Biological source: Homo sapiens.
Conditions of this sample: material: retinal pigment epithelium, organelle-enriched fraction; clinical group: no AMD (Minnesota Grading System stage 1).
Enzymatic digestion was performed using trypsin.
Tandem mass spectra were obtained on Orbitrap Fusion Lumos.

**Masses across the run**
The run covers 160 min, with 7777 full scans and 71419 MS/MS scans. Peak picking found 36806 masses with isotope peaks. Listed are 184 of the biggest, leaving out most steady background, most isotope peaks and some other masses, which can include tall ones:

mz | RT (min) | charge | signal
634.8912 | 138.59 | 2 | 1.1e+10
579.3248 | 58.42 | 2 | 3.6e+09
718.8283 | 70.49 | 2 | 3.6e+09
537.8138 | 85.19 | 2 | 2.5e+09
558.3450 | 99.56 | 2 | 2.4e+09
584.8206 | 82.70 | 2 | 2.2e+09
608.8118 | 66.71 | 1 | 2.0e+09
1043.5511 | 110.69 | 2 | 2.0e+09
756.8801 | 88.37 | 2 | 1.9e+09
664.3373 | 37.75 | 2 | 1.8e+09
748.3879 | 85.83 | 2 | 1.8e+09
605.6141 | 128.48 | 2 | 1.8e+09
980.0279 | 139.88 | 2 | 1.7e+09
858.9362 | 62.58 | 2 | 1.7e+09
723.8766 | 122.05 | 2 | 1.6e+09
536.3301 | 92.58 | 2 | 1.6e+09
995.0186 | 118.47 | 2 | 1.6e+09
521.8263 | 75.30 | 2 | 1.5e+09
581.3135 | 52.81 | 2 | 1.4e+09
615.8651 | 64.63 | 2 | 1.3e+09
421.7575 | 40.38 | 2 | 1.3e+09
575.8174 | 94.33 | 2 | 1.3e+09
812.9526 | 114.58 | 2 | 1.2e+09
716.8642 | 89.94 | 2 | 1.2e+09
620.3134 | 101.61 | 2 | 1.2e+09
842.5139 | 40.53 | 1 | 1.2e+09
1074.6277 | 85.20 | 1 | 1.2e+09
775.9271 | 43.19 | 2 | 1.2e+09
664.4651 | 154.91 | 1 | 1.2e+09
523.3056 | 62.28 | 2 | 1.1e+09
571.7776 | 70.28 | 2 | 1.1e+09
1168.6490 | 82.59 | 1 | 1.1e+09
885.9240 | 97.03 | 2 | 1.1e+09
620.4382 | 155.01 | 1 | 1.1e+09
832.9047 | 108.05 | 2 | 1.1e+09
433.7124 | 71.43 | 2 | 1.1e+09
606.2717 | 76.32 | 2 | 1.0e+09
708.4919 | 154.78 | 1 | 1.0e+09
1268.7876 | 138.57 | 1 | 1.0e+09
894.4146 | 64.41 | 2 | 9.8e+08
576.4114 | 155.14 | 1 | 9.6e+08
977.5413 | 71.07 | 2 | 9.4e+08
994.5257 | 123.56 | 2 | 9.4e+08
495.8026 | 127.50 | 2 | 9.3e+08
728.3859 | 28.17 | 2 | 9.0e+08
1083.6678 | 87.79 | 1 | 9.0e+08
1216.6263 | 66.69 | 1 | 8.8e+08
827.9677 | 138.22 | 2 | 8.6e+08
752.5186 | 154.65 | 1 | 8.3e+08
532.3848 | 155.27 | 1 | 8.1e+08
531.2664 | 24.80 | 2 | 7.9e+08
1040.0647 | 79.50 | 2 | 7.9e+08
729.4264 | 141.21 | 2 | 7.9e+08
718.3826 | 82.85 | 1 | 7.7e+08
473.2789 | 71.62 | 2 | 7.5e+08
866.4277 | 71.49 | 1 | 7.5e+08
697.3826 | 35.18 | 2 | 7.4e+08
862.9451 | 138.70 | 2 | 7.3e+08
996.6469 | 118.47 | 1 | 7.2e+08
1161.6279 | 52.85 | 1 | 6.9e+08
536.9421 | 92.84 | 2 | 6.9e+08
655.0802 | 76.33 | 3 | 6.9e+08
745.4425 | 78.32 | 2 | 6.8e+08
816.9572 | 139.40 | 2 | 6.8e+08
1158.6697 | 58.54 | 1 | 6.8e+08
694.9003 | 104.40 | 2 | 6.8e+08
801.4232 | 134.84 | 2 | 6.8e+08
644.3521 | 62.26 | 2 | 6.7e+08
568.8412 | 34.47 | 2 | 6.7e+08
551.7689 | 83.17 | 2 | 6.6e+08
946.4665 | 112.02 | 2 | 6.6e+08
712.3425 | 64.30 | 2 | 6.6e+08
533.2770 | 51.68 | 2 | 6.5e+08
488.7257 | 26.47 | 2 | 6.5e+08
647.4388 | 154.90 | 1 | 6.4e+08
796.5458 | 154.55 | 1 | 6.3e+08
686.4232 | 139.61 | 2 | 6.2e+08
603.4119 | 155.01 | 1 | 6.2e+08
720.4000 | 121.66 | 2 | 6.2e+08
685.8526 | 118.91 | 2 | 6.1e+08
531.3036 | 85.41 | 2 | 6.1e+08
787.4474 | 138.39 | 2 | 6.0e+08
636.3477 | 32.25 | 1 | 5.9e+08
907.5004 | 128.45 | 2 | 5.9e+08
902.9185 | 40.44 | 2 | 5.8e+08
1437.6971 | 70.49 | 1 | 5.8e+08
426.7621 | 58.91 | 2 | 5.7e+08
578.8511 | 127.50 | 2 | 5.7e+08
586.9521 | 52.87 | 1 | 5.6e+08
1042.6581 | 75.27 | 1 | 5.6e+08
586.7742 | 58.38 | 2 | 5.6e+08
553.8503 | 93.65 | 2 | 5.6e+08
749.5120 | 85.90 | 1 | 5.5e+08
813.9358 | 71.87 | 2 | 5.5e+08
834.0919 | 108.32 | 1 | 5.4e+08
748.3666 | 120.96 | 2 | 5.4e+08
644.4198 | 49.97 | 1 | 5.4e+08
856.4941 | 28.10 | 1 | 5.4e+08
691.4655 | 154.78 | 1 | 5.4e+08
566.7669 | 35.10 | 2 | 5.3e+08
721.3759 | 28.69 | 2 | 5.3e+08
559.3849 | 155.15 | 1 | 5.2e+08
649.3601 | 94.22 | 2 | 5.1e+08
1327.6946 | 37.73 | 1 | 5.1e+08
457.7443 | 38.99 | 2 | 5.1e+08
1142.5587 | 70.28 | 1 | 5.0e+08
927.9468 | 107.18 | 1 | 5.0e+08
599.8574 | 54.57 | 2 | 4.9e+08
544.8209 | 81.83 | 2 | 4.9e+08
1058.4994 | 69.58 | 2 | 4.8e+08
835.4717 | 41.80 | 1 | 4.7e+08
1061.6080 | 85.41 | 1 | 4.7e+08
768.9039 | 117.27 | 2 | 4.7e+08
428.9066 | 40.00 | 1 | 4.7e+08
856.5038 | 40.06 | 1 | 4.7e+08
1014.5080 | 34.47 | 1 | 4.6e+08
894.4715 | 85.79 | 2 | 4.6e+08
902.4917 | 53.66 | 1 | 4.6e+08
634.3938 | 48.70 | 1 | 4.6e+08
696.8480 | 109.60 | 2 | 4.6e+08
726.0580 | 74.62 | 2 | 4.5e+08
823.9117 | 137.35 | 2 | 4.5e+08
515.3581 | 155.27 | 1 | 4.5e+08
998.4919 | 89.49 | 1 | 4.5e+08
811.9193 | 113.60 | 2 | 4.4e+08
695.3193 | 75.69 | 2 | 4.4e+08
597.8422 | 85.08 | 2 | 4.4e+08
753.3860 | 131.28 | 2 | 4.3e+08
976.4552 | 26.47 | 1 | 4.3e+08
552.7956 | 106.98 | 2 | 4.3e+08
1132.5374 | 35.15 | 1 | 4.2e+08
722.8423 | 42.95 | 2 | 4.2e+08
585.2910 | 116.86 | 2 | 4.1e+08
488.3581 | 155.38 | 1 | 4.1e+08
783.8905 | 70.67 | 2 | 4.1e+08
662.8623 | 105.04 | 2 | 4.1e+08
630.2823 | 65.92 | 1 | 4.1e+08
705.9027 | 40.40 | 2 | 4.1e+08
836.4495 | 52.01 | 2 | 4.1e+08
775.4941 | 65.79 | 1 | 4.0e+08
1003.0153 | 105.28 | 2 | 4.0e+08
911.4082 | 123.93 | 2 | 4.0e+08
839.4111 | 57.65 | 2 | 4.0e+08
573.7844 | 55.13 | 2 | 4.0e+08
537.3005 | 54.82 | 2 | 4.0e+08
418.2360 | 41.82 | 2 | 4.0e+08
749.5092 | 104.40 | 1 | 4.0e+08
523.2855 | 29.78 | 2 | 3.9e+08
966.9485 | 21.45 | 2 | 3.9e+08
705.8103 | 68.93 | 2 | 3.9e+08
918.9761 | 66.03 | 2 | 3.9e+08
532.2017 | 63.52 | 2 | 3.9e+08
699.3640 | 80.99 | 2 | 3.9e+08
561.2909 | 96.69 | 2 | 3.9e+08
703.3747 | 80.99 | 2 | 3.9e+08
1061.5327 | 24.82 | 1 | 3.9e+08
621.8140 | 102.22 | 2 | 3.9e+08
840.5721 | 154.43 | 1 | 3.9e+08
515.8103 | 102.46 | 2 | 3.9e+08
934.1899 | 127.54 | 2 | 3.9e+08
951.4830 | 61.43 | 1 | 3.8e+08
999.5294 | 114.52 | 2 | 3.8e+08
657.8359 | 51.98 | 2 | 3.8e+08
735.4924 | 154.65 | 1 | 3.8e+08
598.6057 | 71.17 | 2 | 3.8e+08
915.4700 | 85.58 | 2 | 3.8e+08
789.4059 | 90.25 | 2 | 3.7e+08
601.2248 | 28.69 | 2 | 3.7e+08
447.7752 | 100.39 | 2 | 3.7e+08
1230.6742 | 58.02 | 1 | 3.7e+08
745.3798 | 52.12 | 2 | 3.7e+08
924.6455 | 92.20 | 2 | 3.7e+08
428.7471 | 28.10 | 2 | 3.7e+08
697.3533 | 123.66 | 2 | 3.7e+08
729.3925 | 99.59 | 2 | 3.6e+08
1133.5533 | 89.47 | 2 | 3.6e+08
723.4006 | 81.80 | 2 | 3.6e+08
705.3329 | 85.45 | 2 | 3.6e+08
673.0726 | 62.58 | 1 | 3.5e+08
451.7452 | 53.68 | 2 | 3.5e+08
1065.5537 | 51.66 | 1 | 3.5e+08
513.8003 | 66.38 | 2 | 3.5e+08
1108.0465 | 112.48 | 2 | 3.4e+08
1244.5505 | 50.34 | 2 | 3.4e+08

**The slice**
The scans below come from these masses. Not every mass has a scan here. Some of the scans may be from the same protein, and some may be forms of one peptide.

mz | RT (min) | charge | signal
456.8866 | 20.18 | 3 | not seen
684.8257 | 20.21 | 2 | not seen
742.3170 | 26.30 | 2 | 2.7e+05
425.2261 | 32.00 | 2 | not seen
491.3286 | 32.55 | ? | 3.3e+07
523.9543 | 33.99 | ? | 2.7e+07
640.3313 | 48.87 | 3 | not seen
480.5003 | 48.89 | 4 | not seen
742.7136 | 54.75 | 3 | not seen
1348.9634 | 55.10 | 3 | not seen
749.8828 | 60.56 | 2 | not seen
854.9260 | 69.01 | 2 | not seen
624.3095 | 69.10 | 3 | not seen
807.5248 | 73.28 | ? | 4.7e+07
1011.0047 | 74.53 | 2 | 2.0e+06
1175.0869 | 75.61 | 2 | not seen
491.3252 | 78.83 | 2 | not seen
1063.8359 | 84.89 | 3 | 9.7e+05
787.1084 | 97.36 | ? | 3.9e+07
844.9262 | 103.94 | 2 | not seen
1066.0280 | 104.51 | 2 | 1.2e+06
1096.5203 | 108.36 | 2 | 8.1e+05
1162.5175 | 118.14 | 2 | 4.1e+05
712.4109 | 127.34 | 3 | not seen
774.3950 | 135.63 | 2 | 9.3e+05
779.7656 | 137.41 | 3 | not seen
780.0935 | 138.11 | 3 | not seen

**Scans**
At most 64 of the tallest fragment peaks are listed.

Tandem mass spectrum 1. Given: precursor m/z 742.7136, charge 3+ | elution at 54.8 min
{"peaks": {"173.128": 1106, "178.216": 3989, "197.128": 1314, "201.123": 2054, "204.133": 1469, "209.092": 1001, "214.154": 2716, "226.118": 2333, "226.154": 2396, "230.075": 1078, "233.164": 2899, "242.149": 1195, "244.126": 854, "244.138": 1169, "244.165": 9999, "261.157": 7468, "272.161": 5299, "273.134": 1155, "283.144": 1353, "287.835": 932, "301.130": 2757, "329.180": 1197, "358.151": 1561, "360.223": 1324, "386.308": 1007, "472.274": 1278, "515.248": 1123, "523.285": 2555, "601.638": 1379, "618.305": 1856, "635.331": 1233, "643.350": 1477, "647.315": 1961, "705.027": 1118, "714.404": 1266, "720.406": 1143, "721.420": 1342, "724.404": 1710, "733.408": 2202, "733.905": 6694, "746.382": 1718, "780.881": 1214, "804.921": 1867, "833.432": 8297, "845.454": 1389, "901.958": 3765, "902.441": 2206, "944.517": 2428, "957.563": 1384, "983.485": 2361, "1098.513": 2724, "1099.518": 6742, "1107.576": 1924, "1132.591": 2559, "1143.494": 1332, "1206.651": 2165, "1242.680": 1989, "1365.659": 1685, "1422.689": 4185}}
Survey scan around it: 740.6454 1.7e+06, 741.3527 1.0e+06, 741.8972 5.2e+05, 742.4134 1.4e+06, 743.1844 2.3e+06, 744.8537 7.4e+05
Putative peptide: LFYHGPGNLGIRPDQTSEPK
Probability: 0.90
Source protein: NADH-cytochrome b5 reductase 2 (CYB5R2, Q6BCY4)
Annotated peaks:
m/z 244.165: y2
m/z 833.432: b15++
m/z 261.157: b2
m/z 901.958: y17++
m/z 233.164: a2
m/z 226.154: y2-H2O
m/z 983.485: y18++
m/z 804.921: y15++
m/z 618.305: b5
m/z 358.151: internal YHG
m/z 601.638: y17+++

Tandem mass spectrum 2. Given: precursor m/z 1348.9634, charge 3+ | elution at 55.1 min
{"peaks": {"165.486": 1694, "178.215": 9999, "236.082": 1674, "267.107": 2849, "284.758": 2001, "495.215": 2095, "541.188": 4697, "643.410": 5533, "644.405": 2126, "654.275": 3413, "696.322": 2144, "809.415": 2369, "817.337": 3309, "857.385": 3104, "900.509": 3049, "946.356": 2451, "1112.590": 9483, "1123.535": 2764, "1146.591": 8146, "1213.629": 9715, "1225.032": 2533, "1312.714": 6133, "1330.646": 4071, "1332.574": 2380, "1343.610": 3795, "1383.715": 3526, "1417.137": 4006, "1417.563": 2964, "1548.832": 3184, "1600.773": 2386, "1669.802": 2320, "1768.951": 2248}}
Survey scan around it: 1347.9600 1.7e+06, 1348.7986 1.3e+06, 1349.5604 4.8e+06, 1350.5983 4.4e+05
Putative peptide: HEEVSQFKEEGDASEDSPLSSASSQAVTPDEQPTLGKK
Probability: 0.60
Alternatives: anything else (prob. 0.40)
Source protein: Ermin (ERMN, Q8TAM6), if the peptide is right
Annotated peaks:
m/z 1213.629: y11
m/z 1112.590: y10
m/z 1312.714: y12
m/z 643.410: y6
m/z 857.385: b7
m/z 900.509: y8
m/z 267.107: b2
m/z 495.215: b4

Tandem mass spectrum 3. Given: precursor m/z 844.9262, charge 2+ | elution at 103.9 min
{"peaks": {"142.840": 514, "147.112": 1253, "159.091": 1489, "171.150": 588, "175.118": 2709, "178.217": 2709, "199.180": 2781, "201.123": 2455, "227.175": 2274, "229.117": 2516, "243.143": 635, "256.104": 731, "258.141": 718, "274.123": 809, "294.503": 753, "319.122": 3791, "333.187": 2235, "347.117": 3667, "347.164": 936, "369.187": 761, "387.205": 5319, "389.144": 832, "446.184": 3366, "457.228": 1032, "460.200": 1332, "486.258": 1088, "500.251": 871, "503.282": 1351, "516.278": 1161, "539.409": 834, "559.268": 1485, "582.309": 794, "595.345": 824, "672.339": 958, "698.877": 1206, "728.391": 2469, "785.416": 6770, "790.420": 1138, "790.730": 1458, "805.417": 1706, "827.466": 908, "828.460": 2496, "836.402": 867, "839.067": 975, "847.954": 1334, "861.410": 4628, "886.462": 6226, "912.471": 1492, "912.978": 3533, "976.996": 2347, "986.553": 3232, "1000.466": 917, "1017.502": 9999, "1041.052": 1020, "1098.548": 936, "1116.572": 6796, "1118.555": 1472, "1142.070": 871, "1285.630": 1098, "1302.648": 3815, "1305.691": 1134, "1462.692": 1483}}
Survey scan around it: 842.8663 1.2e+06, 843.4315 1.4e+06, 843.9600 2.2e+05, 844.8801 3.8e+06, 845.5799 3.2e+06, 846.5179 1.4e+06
Putative peptide: ILC(+57.02)WVMTGPQNLEK
Probability: 0.99
Source protein: Glycoprotein-N-acetylgalactosamine 3-beta-galactosyltransferase 1 (C1GALT1, Q9NS00)
Annotated peaks:
m/z 1017.502: y9
m/z 1116.572: y10
m/z 785.416: y7
m/z 886.462: y8
m/z 387.205: b3
m/z 1302.648: y11
m/z 319.122: internal C(+57.02)W-CO
m/z 347.117: internal C(+57.02)W
m/z 446.184: internal C(+57.02)WV
m/z 199.180: a2
m/z 728.391: y6
m/z 227.175: b2
m/z 159.091: imm(W)
m/z 559.268: internal LC(+57.02)WV
m/z 1462.692: y12
m/z 503.282: y4
m/z 460.200: internal LC(+57.02)W
m/z 147.112: y1
m/z 1285.630: y11-NH3
m/z 486.258: y4-NH3
m/z 1098.548: y10-H2O
m/z 1000.466: y9-NH3
m/z 500.251: y9-H2O++
m/z 836.402: precursor-NH3++
m/z 274.123: internal LC(+57.02)
m/z 258.141: y2-H2O

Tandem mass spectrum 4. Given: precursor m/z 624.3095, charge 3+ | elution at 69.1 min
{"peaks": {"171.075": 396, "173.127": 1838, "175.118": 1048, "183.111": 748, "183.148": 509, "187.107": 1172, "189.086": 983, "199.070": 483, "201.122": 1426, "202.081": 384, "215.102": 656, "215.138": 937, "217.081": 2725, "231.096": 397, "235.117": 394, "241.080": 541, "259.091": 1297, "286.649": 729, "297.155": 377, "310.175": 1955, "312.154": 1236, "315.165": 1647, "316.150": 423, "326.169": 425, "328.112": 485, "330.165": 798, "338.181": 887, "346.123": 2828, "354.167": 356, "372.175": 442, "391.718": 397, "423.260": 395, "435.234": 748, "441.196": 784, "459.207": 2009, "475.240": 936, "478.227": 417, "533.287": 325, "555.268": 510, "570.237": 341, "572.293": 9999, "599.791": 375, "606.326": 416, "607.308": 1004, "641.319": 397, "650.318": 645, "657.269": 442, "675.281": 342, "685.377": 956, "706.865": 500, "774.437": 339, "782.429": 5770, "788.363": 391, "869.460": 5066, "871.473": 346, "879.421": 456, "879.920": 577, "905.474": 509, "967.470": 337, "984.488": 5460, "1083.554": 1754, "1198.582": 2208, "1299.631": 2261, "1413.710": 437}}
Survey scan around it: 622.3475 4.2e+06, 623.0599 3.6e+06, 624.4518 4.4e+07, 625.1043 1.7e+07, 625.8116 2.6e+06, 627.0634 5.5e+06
Putative peptide: ISEELTDVDSPLPHYR
Probability: 0.99
Source protein: Ermin (ERMN, Q8TAM6)
Annotated peaks:
m/z 572.293: b5
m/z 782.429: y6
m/z 984.488: y8
m/z 869.460: y7
m/z 346.123: internal SEE
m/z 217.081: internal SE
m/z 1299.631: b12
m/z 1198.582: y10
m/z 459.207: b4
m/z 173.127: a2
m/z 1083.554: y9
m/z 201.122: b2
m/z 259.091: internal EE
m/z 312.154: b3-H2O
m/z 187.107: internal DV-CO
m/z 175.118: y1
m/z 189.086: internal SE-CO
m/z 685.377: y5
m/z 215.138: internal LT
m/z 475.240: y3
m/z 338.181: y2
m/z 330.165: b3
m/z 441.196: b4-H2O
m/z 183.111: b2-H2O
m/z 435.234: y7++
m/z 286.649: y4++
m/z 215.102: internal DV
m/z 650.318: y11++
m/z 879.920: y15++ isotope
m/z 241.080: internal EE-H2O
m/z 555.268: y4-NH3
m/z 706.865: y12++
m/z 328.112: internal SEE-H2O
m/z 199.070: internal SE-H2O
m/z 879.421: y15++
m/z 372.175: internal EEL
m/z 316.150: internal TDV
m/z 231.096: internal EE-CO
m/z 391.718: y6++
m/z 641.319: y11-H2O++
m/z 235.117: internal PH
m/z 788.363: b7
m/z 599.791: y10++
m/z 354.167: internal EEL-H2O
m/z 967.470: y8-NH3

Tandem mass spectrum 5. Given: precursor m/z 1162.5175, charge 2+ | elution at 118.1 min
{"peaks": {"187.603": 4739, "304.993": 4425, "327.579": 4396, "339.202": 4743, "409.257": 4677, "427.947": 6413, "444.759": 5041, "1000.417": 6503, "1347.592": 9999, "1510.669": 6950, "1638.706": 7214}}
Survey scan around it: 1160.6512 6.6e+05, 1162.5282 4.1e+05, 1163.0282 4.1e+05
Putative peptide: TDLDLQQYSFINQMC(+57.02)YER
Probability: 0.60
Alternatives: anything else (prob. 0.40)
Source protein: Volume-regulated anion channel subunit LRRC8C (LRRC8C, Q8TDW0), if the peptide is right
Annotated peaks:
m/z 1347.592: y10
m/z 1638.706: y12
m/z 1510.669: y11
m/z 1000.417: y7

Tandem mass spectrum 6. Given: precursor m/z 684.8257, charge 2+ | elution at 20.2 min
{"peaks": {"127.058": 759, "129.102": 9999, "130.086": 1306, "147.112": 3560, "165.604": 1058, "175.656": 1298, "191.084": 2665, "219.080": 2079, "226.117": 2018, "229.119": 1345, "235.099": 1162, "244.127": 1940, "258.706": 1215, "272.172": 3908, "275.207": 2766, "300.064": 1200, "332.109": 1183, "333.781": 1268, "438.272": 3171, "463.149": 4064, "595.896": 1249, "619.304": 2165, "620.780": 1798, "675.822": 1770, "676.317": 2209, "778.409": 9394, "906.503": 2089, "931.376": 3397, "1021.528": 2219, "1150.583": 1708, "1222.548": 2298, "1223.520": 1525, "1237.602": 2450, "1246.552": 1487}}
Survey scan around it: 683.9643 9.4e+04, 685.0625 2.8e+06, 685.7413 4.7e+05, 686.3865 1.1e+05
Putative peptide: MSEDKPQDYKK
Probability: 0.99
Source protein: Catenin beta-1 (CTNNB1, P35222)
Annotated peaks:
m/z 129.102: y1-H2O
m/z 778.409: y6
m/z 463.149: b4
m/z 147.112: y1
m/z 931.376: b8
m/z 438.272: y3
m/z 275.207: y2
m/z 191.084: a2
m/z 1237.602: y10
m/z 1222.548: b10
m/z 1021.528: y8
m/z 676.317: precursor-NH3++
m/z 619.304: y10++
m/z 906.503: y7
m/z 219.080: b2
m/z 226.117: internal PQ
m/z 244.127: internal DK
m/z 675.822: precursor-H2O++
m/z 1150.583: y9
m/z 130.086: y1-NH3
m/z 332.109: internal SED

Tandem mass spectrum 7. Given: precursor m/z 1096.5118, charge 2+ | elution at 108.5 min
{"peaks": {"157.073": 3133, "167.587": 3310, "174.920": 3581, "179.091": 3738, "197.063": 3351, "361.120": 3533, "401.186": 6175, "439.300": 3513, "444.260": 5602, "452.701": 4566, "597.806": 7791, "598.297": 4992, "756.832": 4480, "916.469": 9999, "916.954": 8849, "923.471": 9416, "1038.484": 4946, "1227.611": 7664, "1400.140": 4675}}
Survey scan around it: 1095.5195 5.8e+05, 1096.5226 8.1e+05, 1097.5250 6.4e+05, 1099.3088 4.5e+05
Putative peptide: MNDFYIVDRDAFFNPATR
Probability: 0.90
Source protein: Anoctamin-6 (ANO6, Q4KMQ2)
Annotated peaks:
m/z 916.469: y15++
m/z 923.471: y8
m/z 597.806: y10++
m/z 444.260: y4
m/z 1038.484: y9
m/z 361.120: b3

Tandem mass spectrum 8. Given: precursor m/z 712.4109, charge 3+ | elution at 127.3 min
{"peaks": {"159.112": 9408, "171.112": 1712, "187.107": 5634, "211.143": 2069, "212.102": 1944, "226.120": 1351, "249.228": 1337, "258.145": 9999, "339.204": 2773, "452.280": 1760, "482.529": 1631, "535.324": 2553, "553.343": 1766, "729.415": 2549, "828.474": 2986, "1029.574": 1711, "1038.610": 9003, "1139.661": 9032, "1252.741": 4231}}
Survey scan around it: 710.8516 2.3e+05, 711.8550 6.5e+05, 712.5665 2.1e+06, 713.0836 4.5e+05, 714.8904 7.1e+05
Putative peptide: SVAVSTPAGLITPIVFNAHIK
Probability: 0.90
Source protein: Dihydrolipoyllysine-residue acetyltransferase component of pyruvate dehydrogenase complex, mitochondrial (DLAT, P10515)
Annotated peaks:
m/z 258.145: b3
m/z 159.112: a2
m/z 1139.661: y10
m/z 1038.610: y9
m/z 187.107: b2
m/z 1252.741: y11
m/z 828.474: y7
m/z 339.204: b4-H2O
m/z 211.143: internal PI
m/z 171.112: internal VA
m/z 226.120: internal PAG

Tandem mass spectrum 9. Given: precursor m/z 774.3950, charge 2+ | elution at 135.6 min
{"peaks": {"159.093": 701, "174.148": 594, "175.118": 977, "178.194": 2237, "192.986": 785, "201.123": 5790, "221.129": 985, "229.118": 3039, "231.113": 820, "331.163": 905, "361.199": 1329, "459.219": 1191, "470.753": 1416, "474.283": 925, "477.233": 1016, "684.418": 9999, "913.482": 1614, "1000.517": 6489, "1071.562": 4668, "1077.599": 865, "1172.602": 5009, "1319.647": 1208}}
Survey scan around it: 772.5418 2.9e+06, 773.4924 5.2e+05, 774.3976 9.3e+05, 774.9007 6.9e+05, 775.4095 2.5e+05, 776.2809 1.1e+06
Putative peptide: DLFTASNDPLLWR
Probability: 0.99
Source protein: F-box only protein 7 (FBXO7, Q9Y3I1)
Annotated peaks:
m/z 684.418: y5
m/z 1000.517: y8
m/z 201.123: a2
m/z 1172.602: y10
m/z 1071.562: y9
m/z 229.118: b2
m/z 913.482: y7
m/z 361.199: y2
m/z 459.219: b4-H2O
m/z 477.233: b4
m/z 175.118: y1
m/z 474.283: y3
m/z 159.093: imm(W)

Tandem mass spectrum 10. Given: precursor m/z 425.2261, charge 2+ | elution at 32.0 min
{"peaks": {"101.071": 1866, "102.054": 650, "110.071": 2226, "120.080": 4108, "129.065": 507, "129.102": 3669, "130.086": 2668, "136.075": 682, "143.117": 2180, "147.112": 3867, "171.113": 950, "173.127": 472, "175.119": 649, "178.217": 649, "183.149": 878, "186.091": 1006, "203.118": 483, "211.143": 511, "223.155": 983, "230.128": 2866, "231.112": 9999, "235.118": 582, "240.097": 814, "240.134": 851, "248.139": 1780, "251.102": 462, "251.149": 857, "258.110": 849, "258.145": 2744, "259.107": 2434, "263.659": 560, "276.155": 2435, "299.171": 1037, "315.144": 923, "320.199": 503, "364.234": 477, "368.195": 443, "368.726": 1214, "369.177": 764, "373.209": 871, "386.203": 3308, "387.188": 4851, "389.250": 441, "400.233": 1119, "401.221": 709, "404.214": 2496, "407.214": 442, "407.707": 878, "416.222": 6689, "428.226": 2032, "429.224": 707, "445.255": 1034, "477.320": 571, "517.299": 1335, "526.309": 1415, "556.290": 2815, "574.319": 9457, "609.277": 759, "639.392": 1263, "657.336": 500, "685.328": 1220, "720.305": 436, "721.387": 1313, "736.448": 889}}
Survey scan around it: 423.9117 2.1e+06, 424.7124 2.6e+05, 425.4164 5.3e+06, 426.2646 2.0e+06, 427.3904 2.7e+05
Putative peptide: QFGLQEK
Probability: 0.99
Source protein: Lipase maturation factor 2 (LMF2, Q9BU23)
Annotated peaks:
m/z 574.319: y5
m/z 416.222: precursor-H2O++
m/z 387.188: y3-NH3
m/z 120.080: imm(F)
m/z 147.112: y1
m/z 129.102: y1-H2O
m/z 386.203: y3-H2O
m/z 556.290: b5-H2O
m/z 258.145: y2-H2O
m/z 130.086: y1-NH3
m/z 404.214: y3
m/z 276.155: y2
m/z 259.107: b2-NH3
m/z 143.117: internal GL-CO
m/z 428.226: b4-H2O
m/z 101.071: a1
m/z 248.139: a2
m/z 517.299: y4
m/z 721.387: y6
m/z 685.328: b6-H2O
m/z 299.171: internal GLQ
m/z 171.113: internal GL
m/z 315.144: b3-H2O
m/z 258.110: internal QE
m/z 240.097: internal QE-H2O
m/z 102.054: imm(E)

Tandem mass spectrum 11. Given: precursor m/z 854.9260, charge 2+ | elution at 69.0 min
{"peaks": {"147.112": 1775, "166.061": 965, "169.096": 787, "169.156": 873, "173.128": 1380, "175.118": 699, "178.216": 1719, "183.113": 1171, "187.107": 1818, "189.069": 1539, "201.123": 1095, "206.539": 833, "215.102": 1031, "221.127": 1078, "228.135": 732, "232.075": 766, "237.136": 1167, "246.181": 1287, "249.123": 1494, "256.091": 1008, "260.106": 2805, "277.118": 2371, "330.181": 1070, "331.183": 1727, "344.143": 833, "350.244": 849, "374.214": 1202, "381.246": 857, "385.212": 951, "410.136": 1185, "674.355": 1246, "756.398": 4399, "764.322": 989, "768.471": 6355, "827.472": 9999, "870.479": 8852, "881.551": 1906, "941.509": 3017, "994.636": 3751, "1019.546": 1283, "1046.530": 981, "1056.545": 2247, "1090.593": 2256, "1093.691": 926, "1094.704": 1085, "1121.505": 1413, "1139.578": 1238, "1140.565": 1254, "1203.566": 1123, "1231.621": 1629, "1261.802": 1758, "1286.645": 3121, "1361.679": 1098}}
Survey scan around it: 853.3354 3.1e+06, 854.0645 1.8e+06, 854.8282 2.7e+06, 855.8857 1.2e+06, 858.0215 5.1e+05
Putative peptide: no peptide assigned

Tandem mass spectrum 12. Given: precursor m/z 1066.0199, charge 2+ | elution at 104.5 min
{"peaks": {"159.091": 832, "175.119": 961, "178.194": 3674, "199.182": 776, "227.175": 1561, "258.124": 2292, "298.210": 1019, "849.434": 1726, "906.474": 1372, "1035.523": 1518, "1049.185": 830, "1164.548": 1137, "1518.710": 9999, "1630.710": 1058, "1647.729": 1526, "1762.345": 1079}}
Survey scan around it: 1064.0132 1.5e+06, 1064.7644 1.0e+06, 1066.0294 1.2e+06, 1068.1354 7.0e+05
Putative peptide: LIAWEPEQEEEVTMVTAR
Probability: 0.90
Source protein: Protein sidekick-2 (SDK2, Q58EX2)
Annotated peaks:
m/z 1518.710: y13
m/z 258.124: internal AW
m/z 227.175: b2
m/z 1647.729: y14
m/z 1035.523: y9
m/z 906.474: y8
m/z 1164.548: y10
m/z 1630.710: y14-NH3
m/z 298.210: b3
m/z 175.119: y1
m/z 159.091: imm(W)
m/z 199.182: a2

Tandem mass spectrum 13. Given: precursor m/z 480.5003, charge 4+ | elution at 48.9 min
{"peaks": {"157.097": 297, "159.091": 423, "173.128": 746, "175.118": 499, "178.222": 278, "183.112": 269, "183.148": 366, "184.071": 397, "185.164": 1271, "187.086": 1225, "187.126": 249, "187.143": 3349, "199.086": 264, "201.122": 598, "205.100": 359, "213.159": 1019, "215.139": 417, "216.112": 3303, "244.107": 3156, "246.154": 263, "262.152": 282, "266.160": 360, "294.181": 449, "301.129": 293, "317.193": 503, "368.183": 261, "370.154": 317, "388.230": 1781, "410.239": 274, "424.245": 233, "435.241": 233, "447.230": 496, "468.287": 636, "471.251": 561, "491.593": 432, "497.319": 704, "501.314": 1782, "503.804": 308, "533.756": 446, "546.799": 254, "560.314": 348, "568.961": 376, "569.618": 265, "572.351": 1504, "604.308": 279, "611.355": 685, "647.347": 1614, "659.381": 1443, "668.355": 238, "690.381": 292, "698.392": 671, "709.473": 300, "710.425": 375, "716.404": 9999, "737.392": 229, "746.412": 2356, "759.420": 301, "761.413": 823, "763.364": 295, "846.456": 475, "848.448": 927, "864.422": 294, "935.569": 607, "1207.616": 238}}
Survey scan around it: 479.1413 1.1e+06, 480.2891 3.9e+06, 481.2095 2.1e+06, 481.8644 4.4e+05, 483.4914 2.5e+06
Putative peptide: TITMHKDSTGHVGFIFK
Probability: 0.90
Source protein: Syntenin-1 (SDCBP, O00560)
Annotated peaks:
m/z 187.143: a2
m/z 611.355: y5
m/z 447.230: b4
m/z 294.181: y2
m/z 491.593: y13+++
m/z 215.139: b2
m/z 568.961: y15+++
m/z 710.425: y6
m/z 604.308: y11++
m/z 546.799: y10++
m/z 1207.616: y11
m/z 668.355: y12++
m/z 424.245: y7++
Further peaks fit a co-eluting peptide: GWGSALAAAR (2+, m/z 480.26): y1 175.118, b2 244.107, y2 246.154, b3 301.129, y3 317.193, y4 388.230, y5 501.314, y6 572.351, y7 659.381, y8 716.404

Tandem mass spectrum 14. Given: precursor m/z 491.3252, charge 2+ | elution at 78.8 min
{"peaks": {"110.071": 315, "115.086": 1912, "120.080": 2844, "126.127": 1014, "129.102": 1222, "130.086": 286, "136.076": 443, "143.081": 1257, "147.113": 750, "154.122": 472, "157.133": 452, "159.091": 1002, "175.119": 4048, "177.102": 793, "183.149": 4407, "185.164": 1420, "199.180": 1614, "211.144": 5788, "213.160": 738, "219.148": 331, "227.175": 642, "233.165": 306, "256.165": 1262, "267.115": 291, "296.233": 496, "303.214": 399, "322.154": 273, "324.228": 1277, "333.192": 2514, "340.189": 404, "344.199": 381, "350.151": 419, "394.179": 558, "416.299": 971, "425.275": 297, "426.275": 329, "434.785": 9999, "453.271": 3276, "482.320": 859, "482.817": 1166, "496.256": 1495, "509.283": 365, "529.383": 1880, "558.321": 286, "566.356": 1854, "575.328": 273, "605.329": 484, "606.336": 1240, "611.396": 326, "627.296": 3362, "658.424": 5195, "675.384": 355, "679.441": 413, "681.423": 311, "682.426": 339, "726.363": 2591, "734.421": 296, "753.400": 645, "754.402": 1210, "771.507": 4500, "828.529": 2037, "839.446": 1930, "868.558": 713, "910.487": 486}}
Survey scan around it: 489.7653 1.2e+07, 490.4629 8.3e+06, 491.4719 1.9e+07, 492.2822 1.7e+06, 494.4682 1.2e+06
Putative peptide: LPLELKLR
Probability: 0.95
Source protein: F-box only protein 7 (FBXO7, Q9Y3I1)
Annotated peaks:
m/z 434.785: y7++
m/z 211.144: b2
m/z 658.424: y5
m/z 771.507: y6
m/z 183.149: a2
m/z 175.119: y1
m/z 453.271: b4
m/z 529.383: y4
m/z 566.356: b5
m/z 324.228: b3
m/z 482.817: precursor-NH3++
m/z 416.299: y3
m/z 482.320: precursor-H2O++
m/z 868.558: y7
m/z 296.233: a3
m/z 340.189: internal PLE
m/z 426.275: y7-NH3++
m/z 425.275: a4

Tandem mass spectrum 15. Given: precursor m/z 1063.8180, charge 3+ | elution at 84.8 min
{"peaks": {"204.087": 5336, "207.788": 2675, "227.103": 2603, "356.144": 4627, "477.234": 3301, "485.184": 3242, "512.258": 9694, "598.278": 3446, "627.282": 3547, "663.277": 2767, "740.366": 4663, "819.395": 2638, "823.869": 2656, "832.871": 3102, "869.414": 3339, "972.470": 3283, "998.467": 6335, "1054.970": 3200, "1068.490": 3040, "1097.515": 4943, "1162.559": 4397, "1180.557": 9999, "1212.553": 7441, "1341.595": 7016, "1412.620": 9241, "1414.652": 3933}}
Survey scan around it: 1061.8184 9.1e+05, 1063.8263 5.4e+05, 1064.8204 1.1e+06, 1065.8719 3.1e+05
Putative peptide: EAGHGTQKEEIPEEELAEDVEEIDHAER
Probability: 0.90
Source protein: Plasma membrane calcium-transporting ATPase 1 (ATP2B1, P20020)
Annotated peaks:
m/z 1180.557: b11
m/z 512.258: y4
m/z 1412.620: y12
m/z 1212.553: y10
m/z 1341.595: y11
m/z 998.467: y8
m/z 1097.515: y9
m/z 740.366: y6
m/z 356.144: internal PEE
m/z 1162.559: b11-H2O
m/z 627.282: y5
m/z 869.414: y7
m/z 485.184: internal PEEE
m/z 832.871: b15++
m/z 663.277: b7-H2O
m/z 823.869: b15-H2O++
m/z 227.103: internal PE

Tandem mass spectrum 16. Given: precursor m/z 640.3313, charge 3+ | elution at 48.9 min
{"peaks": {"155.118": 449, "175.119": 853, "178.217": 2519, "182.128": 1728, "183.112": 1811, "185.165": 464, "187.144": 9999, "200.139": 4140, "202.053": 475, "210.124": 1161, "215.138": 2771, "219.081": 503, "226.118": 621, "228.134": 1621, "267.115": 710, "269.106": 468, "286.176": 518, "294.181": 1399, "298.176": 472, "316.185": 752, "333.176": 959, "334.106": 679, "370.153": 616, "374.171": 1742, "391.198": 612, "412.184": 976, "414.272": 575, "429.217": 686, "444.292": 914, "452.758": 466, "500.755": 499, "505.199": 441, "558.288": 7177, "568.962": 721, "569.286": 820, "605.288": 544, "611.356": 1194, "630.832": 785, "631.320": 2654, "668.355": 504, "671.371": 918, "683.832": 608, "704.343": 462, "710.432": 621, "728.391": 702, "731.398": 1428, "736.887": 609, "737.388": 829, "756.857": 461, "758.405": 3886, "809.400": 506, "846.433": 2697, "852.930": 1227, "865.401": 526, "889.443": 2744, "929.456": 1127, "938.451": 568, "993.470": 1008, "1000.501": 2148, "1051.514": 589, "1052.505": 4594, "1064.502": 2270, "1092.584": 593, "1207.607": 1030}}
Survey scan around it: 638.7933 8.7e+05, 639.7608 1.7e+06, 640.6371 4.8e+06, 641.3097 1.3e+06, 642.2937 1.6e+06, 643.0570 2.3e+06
The same neutral mass as scan 13, at another charge and at about the same time. The peaks in common include that scan's b2, y2, y5, y11 and y12++.
Putative peptide: TITMHKDSTGHVGFIFK
Probability: 0.99
Source protein: Syntenin-1 (SDCBP, O00560)
Annotated peaks:
m/z 187.144: a2
m/z 215.138: b2
m/z 294.181: y2
m/z 852.930: y15++
m/z 611.356: y5
m/z 1207.607: y11
m/z 737.388: y13++ isotope
m/z 316.185: b3
m/z 429.217: b4-H2O
m/z 370.153: internal TMH
m/z 736.887: y13++
m/z 1092.584: y10
m/z 605.288: b11++
m/z 809.400: b7-H2O
m/z 668.355: y12++
m/z 298.176: b3-H2O
m/z 452.758: y8++
Further peaks fit a co-eluting peptide: QVYMSLPQGEK (2+, m/z 640.32): b2 228.134, y3 333.176, b3 391.198, y5 558.288, y6 671.371, y7 758.405, y8 889.443, y9 1052.505

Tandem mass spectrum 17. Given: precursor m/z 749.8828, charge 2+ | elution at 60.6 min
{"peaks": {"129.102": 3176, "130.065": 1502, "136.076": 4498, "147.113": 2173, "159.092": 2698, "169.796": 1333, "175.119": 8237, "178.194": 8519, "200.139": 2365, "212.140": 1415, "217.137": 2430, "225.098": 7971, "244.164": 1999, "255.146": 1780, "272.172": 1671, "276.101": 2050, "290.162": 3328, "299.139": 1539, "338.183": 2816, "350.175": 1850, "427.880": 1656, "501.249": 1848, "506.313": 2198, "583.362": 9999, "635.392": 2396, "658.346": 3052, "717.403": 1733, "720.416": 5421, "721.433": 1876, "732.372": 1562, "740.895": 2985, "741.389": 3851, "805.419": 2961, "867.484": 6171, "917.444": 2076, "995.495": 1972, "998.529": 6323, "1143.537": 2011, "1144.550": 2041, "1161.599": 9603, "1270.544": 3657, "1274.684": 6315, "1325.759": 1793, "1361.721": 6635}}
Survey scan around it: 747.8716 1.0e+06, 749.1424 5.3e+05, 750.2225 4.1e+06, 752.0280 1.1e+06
Putative peptide: HSLYMFHPTLPR
Probability: 0.99
Source protein: Protein FAM234A (FAM234A, Q9H0X4)
Annotated peaks:
m/z 583.362: y5
m/z 1161.599: y9
m/z 175.119: y1
m/z 225.098: b2
m/z 1361.721: y11
m/z 998.529: y8
m/z 1274.684: y10
m/z 867.484: y7
m/z 720.416: y6
m/z 136.076: imm(Y)
m/z 338.183: b3
m/z 1144.550: y9-NH3
m/z 501.249: b4
m/z 255.146: y2-NH3
m/z 272.172: y2

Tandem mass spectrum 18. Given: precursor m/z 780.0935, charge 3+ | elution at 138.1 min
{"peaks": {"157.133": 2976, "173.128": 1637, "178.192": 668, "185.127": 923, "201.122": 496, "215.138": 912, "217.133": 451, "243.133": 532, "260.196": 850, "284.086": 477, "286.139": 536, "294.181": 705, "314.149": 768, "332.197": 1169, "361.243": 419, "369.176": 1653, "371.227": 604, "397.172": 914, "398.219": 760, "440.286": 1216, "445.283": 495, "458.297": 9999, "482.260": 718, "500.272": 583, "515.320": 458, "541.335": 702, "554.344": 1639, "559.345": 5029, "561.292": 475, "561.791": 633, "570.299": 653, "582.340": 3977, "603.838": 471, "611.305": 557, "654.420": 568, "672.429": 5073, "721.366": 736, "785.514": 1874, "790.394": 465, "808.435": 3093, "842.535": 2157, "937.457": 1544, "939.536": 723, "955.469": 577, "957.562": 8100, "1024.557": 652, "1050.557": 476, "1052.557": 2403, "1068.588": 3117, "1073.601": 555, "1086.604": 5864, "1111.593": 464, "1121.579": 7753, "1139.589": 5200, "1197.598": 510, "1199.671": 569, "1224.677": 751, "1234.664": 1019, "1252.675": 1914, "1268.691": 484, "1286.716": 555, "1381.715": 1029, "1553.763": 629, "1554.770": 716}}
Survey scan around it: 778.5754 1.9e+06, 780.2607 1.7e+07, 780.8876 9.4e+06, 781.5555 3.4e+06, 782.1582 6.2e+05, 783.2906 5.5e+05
Putative peptide: AIFLHPEPFSIEN(+0.98)GLLTPTLK
Probability: 0.99
Source protein: Long-chain-fatty-acid--CoA ligase 5 (ACSL5, Q9ULC5)
Annotated peaks:
m/z 458.297: y4
m/z 957.562: y9
m/z 1121.579: b10-H2O
m/z 1086.604: y10
m/z 1139.589: b10
m/z 672.429: y6
m/z 559.345: y5
m/z 582.340: b5
m/z 1068.588: y10-H2O
m/z 808.435: b7
m/z 157.133: a2
m/z 1052.557: b9
m/z 842.535: y8
m/z 1252.675: b11
m/z 785.514: y7
m/z 554.344: a5
m/z 173.128: internal SI-CO
m/z 440.286: y4-H2O
m/z 332.197: b3
m/z 1381.715: b12
m/z 1234.664: b11-H2O
m/z 185.127: b2
m/z 215.138: internal LT
m/z 260.196: y2
m/z 398.219: internal FLH
m/z 1224.677: a11
m/z 1554.770: b14 isotope
m/z 541.335: y5-H2O
m/z 570.299: b10++
m/z 1024.557: a9
m/z 561.791: b10-H2O++ isotope
m/z 1553.763: b14
m/z 654.420: y6-H2O
m/z 1286.716: y12
m/z 286.139: internal N(+0.98)GL
m/z 243.133: internal IE
m/z 201.122: internal SI
m/z 445.283: b4
m/z 561.292: b10-H2O++
m/z 1111.593: a10
m/z 361.243: y3

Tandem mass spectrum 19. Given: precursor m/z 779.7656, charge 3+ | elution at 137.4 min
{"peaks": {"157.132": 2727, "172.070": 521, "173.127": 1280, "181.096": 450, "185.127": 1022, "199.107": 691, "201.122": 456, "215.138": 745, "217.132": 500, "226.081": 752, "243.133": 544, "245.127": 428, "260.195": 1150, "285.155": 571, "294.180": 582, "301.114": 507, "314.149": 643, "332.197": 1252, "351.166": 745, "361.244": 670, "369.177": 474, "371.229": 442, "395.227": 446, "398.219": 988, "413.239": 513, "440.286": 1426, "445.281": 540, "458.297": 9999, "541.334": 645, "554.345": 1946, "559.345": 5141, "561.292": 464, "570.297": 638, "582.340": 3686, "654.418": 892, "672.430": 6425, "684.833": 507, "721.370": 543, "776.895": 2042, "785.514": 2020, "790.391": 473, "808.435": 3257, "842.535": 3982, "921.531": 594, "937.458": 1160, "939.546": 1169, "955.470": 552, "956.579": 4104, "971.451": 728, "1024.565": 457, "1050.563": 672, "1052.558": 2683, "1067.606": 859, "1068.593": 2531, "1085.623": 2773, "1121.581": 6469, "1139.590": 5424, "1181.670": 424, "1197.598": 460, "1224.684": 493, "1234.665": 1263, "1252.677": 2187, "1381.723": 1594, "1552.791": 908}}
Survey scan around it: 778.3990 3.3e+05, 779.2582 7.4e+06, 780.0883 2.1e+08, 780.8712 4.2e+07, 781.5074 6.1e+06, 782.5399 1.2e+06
Relative to scan 18, this peptide measures about 0.98 Da lighter. Recurring here: scan 18's b12, y2, y3, y4, y5, y6, y7 and y8. Moved by the same mass: scan 18's b14 to 1552.791, y9 to 956.579, y10 to 1085.623.
Putative peptide: AIFLHPEPFSIENGLLTPTLK
Probability: 0.99
Source protein: Long-chain-fatty-acid--CoA ligase 5 (ACSL5, Q9ULC5)
Annotated peaks:
m/z 458.297: y4
m/z 1121.581: b10-H2O
m/z 672.430: y6
m/z 1139.590: b10
m/z 559.345: y5
m/z 956.579: y9
m/z 842.535: y8
m/z 582.340: b5
m/z 808.435: b7
m/z 1085.623: y10
m/z 157.132: a2
m/z 1052.558: b9
m/z 1068.593: y10-NH3
m/z 1252.677: b11
m/z 776.895: b14++
m/z 785.514: y7
m/z 554.345: a5
m/z 1381.723: b12
m/z 440.286: y4-H2O
m/z 173.127: internal SI-CO
m/z 1234.665: b11-H2O
m/z 332.197: b3
m/z 939.546: y9-NH3
m/z 260.195: y2
m/z 185.127: b2
m/z 398.219: internal FLH
m/z 1552.791: b14
m/z 654.418: y6-H2O
m/z 1067.606: y10-H2O
m/z 215.138: internal LT
m/z 199.107: internal TP
m/z 361.244: y3
m/z 541.334: y5-H2O
m/z 570.297: b10++
m/z 285.155: internal NGL
m/z 243.133: internal IE
m/z 445.281: b4
m/z 172.070: internal NG
m/z 413.239: internal LTPT
m/z 301.114: internal ENG
m/z 217.132: internal PF-CO
m/z 1224.684: a11
m/z 561.292: b10-H2O++
m/z 1024.565: a9
m/z 201.122: internal SI
m/z 181.096: internal TP-H2O
m/z 245.127: internal PF
m/z 1181.670: y11-NH3

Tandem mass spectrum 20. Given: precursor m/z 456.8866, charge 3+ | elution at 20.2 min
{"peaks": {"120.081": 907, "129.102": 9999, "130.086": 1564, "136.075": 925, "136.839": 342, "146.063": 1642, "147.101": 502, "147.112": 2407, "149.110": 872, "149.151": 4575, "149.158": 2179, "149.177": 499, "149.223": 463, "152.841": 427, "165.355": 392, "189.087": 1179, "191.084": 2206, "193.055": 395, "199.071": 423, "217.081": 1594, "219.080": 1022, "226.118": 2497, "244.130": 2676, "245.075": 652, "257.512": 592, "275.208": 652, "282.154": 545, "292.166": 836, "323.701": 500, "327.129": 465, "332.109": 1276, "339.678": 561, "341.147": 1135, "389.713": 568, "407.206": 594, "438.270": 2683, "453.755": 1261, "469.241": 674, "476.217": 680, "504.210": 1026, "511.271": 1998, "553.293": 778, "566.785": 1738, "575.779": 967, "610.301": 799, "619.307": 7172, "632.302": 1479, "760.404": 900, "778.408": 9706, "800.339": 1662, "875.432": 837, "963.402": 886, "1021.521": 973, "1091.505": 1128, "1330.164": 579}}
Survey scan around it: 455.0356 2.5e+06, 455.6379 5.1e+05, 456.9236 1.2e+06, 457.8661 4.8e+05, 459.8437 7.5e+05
The same neutral mass as scan 6, at another charge and at about the same time. Shared peaks include scan 6's b2, y1, y2, y3, y6, y8 and y10++.
Putative peptide: MSEDKPQDYKK
Probability: 0.99
Source protein: Catenin beta-1 (CTNNB1, P35222)
Annotated peaks:
m/z 129.102: y1-H2O
m/z 778.408: y6
m/z 619.307: y10++
m/z 438.270: y3
m/z 244.130: internal DK
m/z 226.118: internal PQ
m/z 147.112: y1
m/z 191.084: a2
m/z 511.271: y8++
m/z 566.785: y9-H2O++
m/z 217.081: internal SE
m/z 130.086: y1-NH3
m/z 632.302: internal PQDYK
m/z 332.109: internal SED
m/z 453.755: y7++
m/z 189.087: internal SE-CO
m/z 341.147: internal PQD
m/z 504.210: internal PQDY
m/z 219.080: b2
m/z 1021.521: y8
m/z 136.075: imm(Y)
m/z 760.404: y6-H2O
m/z 292.166: internal YK
m/z 610.301: y10-H2O++
m/z 553.293: y4
m/z 469.241: internal DKPQ
m/z 245.075: internal ED
m/z 275.208: y2
m/z 389.713: y6++
m/z 199.071: internal SE-H2O

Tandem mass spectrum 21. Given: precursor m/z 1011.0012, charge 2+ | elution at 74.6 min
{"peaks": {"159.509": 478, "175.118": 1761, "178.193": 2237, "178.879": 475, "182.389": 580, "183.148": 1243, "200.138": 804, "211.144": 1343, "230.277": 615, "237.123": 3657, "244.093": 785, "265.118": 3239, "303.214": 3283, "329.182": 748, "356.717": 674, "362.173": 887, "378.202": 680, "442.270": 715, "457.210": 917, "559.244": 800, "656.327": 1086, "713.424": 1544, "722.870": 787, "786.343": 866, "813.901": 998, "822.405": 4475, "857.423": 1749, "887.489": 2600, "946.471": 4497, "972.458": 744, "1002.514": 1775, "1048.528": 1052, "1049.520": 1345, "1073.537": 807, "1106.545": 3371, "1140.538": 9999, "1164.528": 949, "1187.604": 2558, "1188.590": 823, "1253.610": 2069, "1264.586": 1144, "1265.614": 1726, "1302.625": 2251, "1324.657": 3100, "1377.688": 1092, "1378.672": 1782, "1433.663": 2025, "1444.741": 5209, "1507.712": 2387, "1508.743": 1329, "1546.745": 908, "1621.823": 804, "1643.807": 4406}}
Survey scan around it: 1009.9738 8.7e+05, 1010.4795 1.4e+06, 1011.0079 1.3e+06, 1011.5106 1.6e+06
Putative peptide: no peptide assigned

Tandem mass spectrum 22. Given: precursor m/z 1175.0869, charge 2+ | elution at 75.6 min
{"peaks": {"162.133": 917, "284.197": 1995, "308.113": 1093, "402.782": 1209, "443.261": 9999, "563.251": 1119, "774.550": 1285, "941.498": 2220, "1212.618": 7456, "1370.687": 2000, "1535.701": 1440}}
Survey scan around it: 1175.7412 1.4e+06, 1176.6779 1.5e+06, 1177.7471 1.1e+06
Putative peptide: VIAVNDYGFGTPSSPSQSVPAQK
Probability: 0.60
Alternatives: anything else (prob. 0.40)
Source protein: Protein sidekick-2 (SDK2, Q58EX2), if the peptide is right
Annotated peaks:
m/z 443.261: y4
m/z 1212.618: y12
m/z 941.498: y9
m/z 1370.687: y14
m/z 284.197: b3

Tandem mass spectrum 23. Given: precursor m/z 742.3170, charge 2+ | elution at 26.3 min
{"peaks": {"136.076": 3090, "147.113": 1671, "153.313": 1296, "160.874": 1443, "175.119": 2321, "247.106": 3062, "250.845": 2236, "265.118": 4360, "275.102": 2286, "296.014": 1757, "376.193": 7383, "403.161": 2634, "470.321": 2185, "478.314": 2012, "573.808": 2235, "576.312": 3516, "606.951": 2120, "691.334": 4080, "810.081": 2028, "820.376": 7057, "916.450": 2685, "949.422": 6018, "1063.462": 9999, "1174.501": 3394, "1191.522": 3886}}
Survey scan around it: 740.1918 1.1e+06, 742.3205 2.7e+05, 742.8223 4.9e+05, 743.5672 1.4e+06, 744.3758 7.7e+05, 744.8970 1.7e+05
Putative peptide: EYQNEEDSLGGSR
Probability: 0.99
Source protein: 2-methoxy-6-polyprenyl-1,4-benzoquinol methylase, mitochondrial (COQ5, Q5HYK3)
Annotated peaks:
m/z 1063.462: y10
m/z 376.193: y4
m/z 820.376: y8
m/z 949.422: y9
m/z 265.118: a2
m/z 691.334: y7
m/z 1191.522: y11
m/z 576.312: y6
m/z 1174.501: y11-NH3
m/z 136.076: imm(Y)
m/z 403.161: b3-H2O
m/z 175.119: y1
m/z 275.102: b2-H2O

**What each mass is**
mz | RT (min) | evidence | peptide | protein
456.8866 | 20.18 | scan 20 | MSEDKPQDYKK | CTNNB1
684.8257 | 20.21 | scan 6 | MSEDKPQDYKK | CTNNB1
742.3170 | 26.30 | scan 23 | EYQNEEDSLGGSR | COQ5
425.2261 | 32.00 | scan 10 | QFGLQEK | LMF2
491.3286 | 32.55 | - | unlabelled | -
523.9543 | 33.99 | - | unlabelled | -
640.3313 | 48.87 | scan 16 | TITMHKDSTGHVGFIFK | SDCBP
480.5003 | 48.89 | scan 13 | TITMHKDSTGHVGFIFK | SDCBP
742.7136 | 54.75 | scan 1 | LFYHGPGNLGIRPDQTSEPK | CYB5R2
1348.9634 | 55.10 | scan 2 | HEEVSQFKEEGDASEDSPLSSASSQAVTPDEQPTLGKK (uncertain) | ERMN, if the peptide is right
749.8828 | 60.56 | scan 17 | HSLYMFHPTLPR | FAM234A
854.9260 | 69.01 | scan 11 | unlabelled | -
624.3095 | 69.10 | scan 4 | ISEELTDVDSPLPHYR | ERMN
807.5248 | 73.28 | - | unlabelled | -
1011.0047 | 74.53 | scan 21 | unlabelled | -
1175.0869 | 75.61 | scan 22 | VIAVNDYGFGTPSSPSQSVPAQK (uncertain) | SDK2, if the peptide is right
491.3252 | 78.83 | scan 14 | LPLELKLR | FBXO7
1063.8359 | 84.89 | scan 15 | EAGHGTQKEEIPEEELAEDVEEIDHAER | ATP2B1
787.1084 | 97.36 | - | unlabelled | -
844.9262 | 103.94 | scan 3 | ILC(+57.02)WVMTGPQNLEK | C1GALT1
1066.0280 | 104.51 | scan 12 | LIAWEPEQEEEVTMVTAR | SDK2
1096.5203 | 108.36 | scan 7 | MNDFYIVDRDAFFNPATR | ANO6
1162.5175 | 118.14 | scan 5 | TDLDLQQYSFINQMC(+57.02)YER (uncertain) | LRRC8C, if the peptide is right
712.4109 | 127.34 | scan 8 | SVAVSTPAGLITPIVFNAHIK | DLAT
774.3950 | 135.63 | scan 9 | DLFTASNDPLLWR | FBXO7
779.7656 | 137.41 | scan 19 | AIFLHPEPFSIENGLLTPTLK | ACSL5
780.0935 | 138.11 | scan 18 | AIFLHPEPFSIEN(+0.98)GLLTPTLK | ACSL5

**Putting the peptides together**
- Scans 9 and 14: 2 peptides of F-box only protein 7 (FBXO7, Q9Y3I1). These scans cover residues 335-342 and 361-373 of its 522 residues.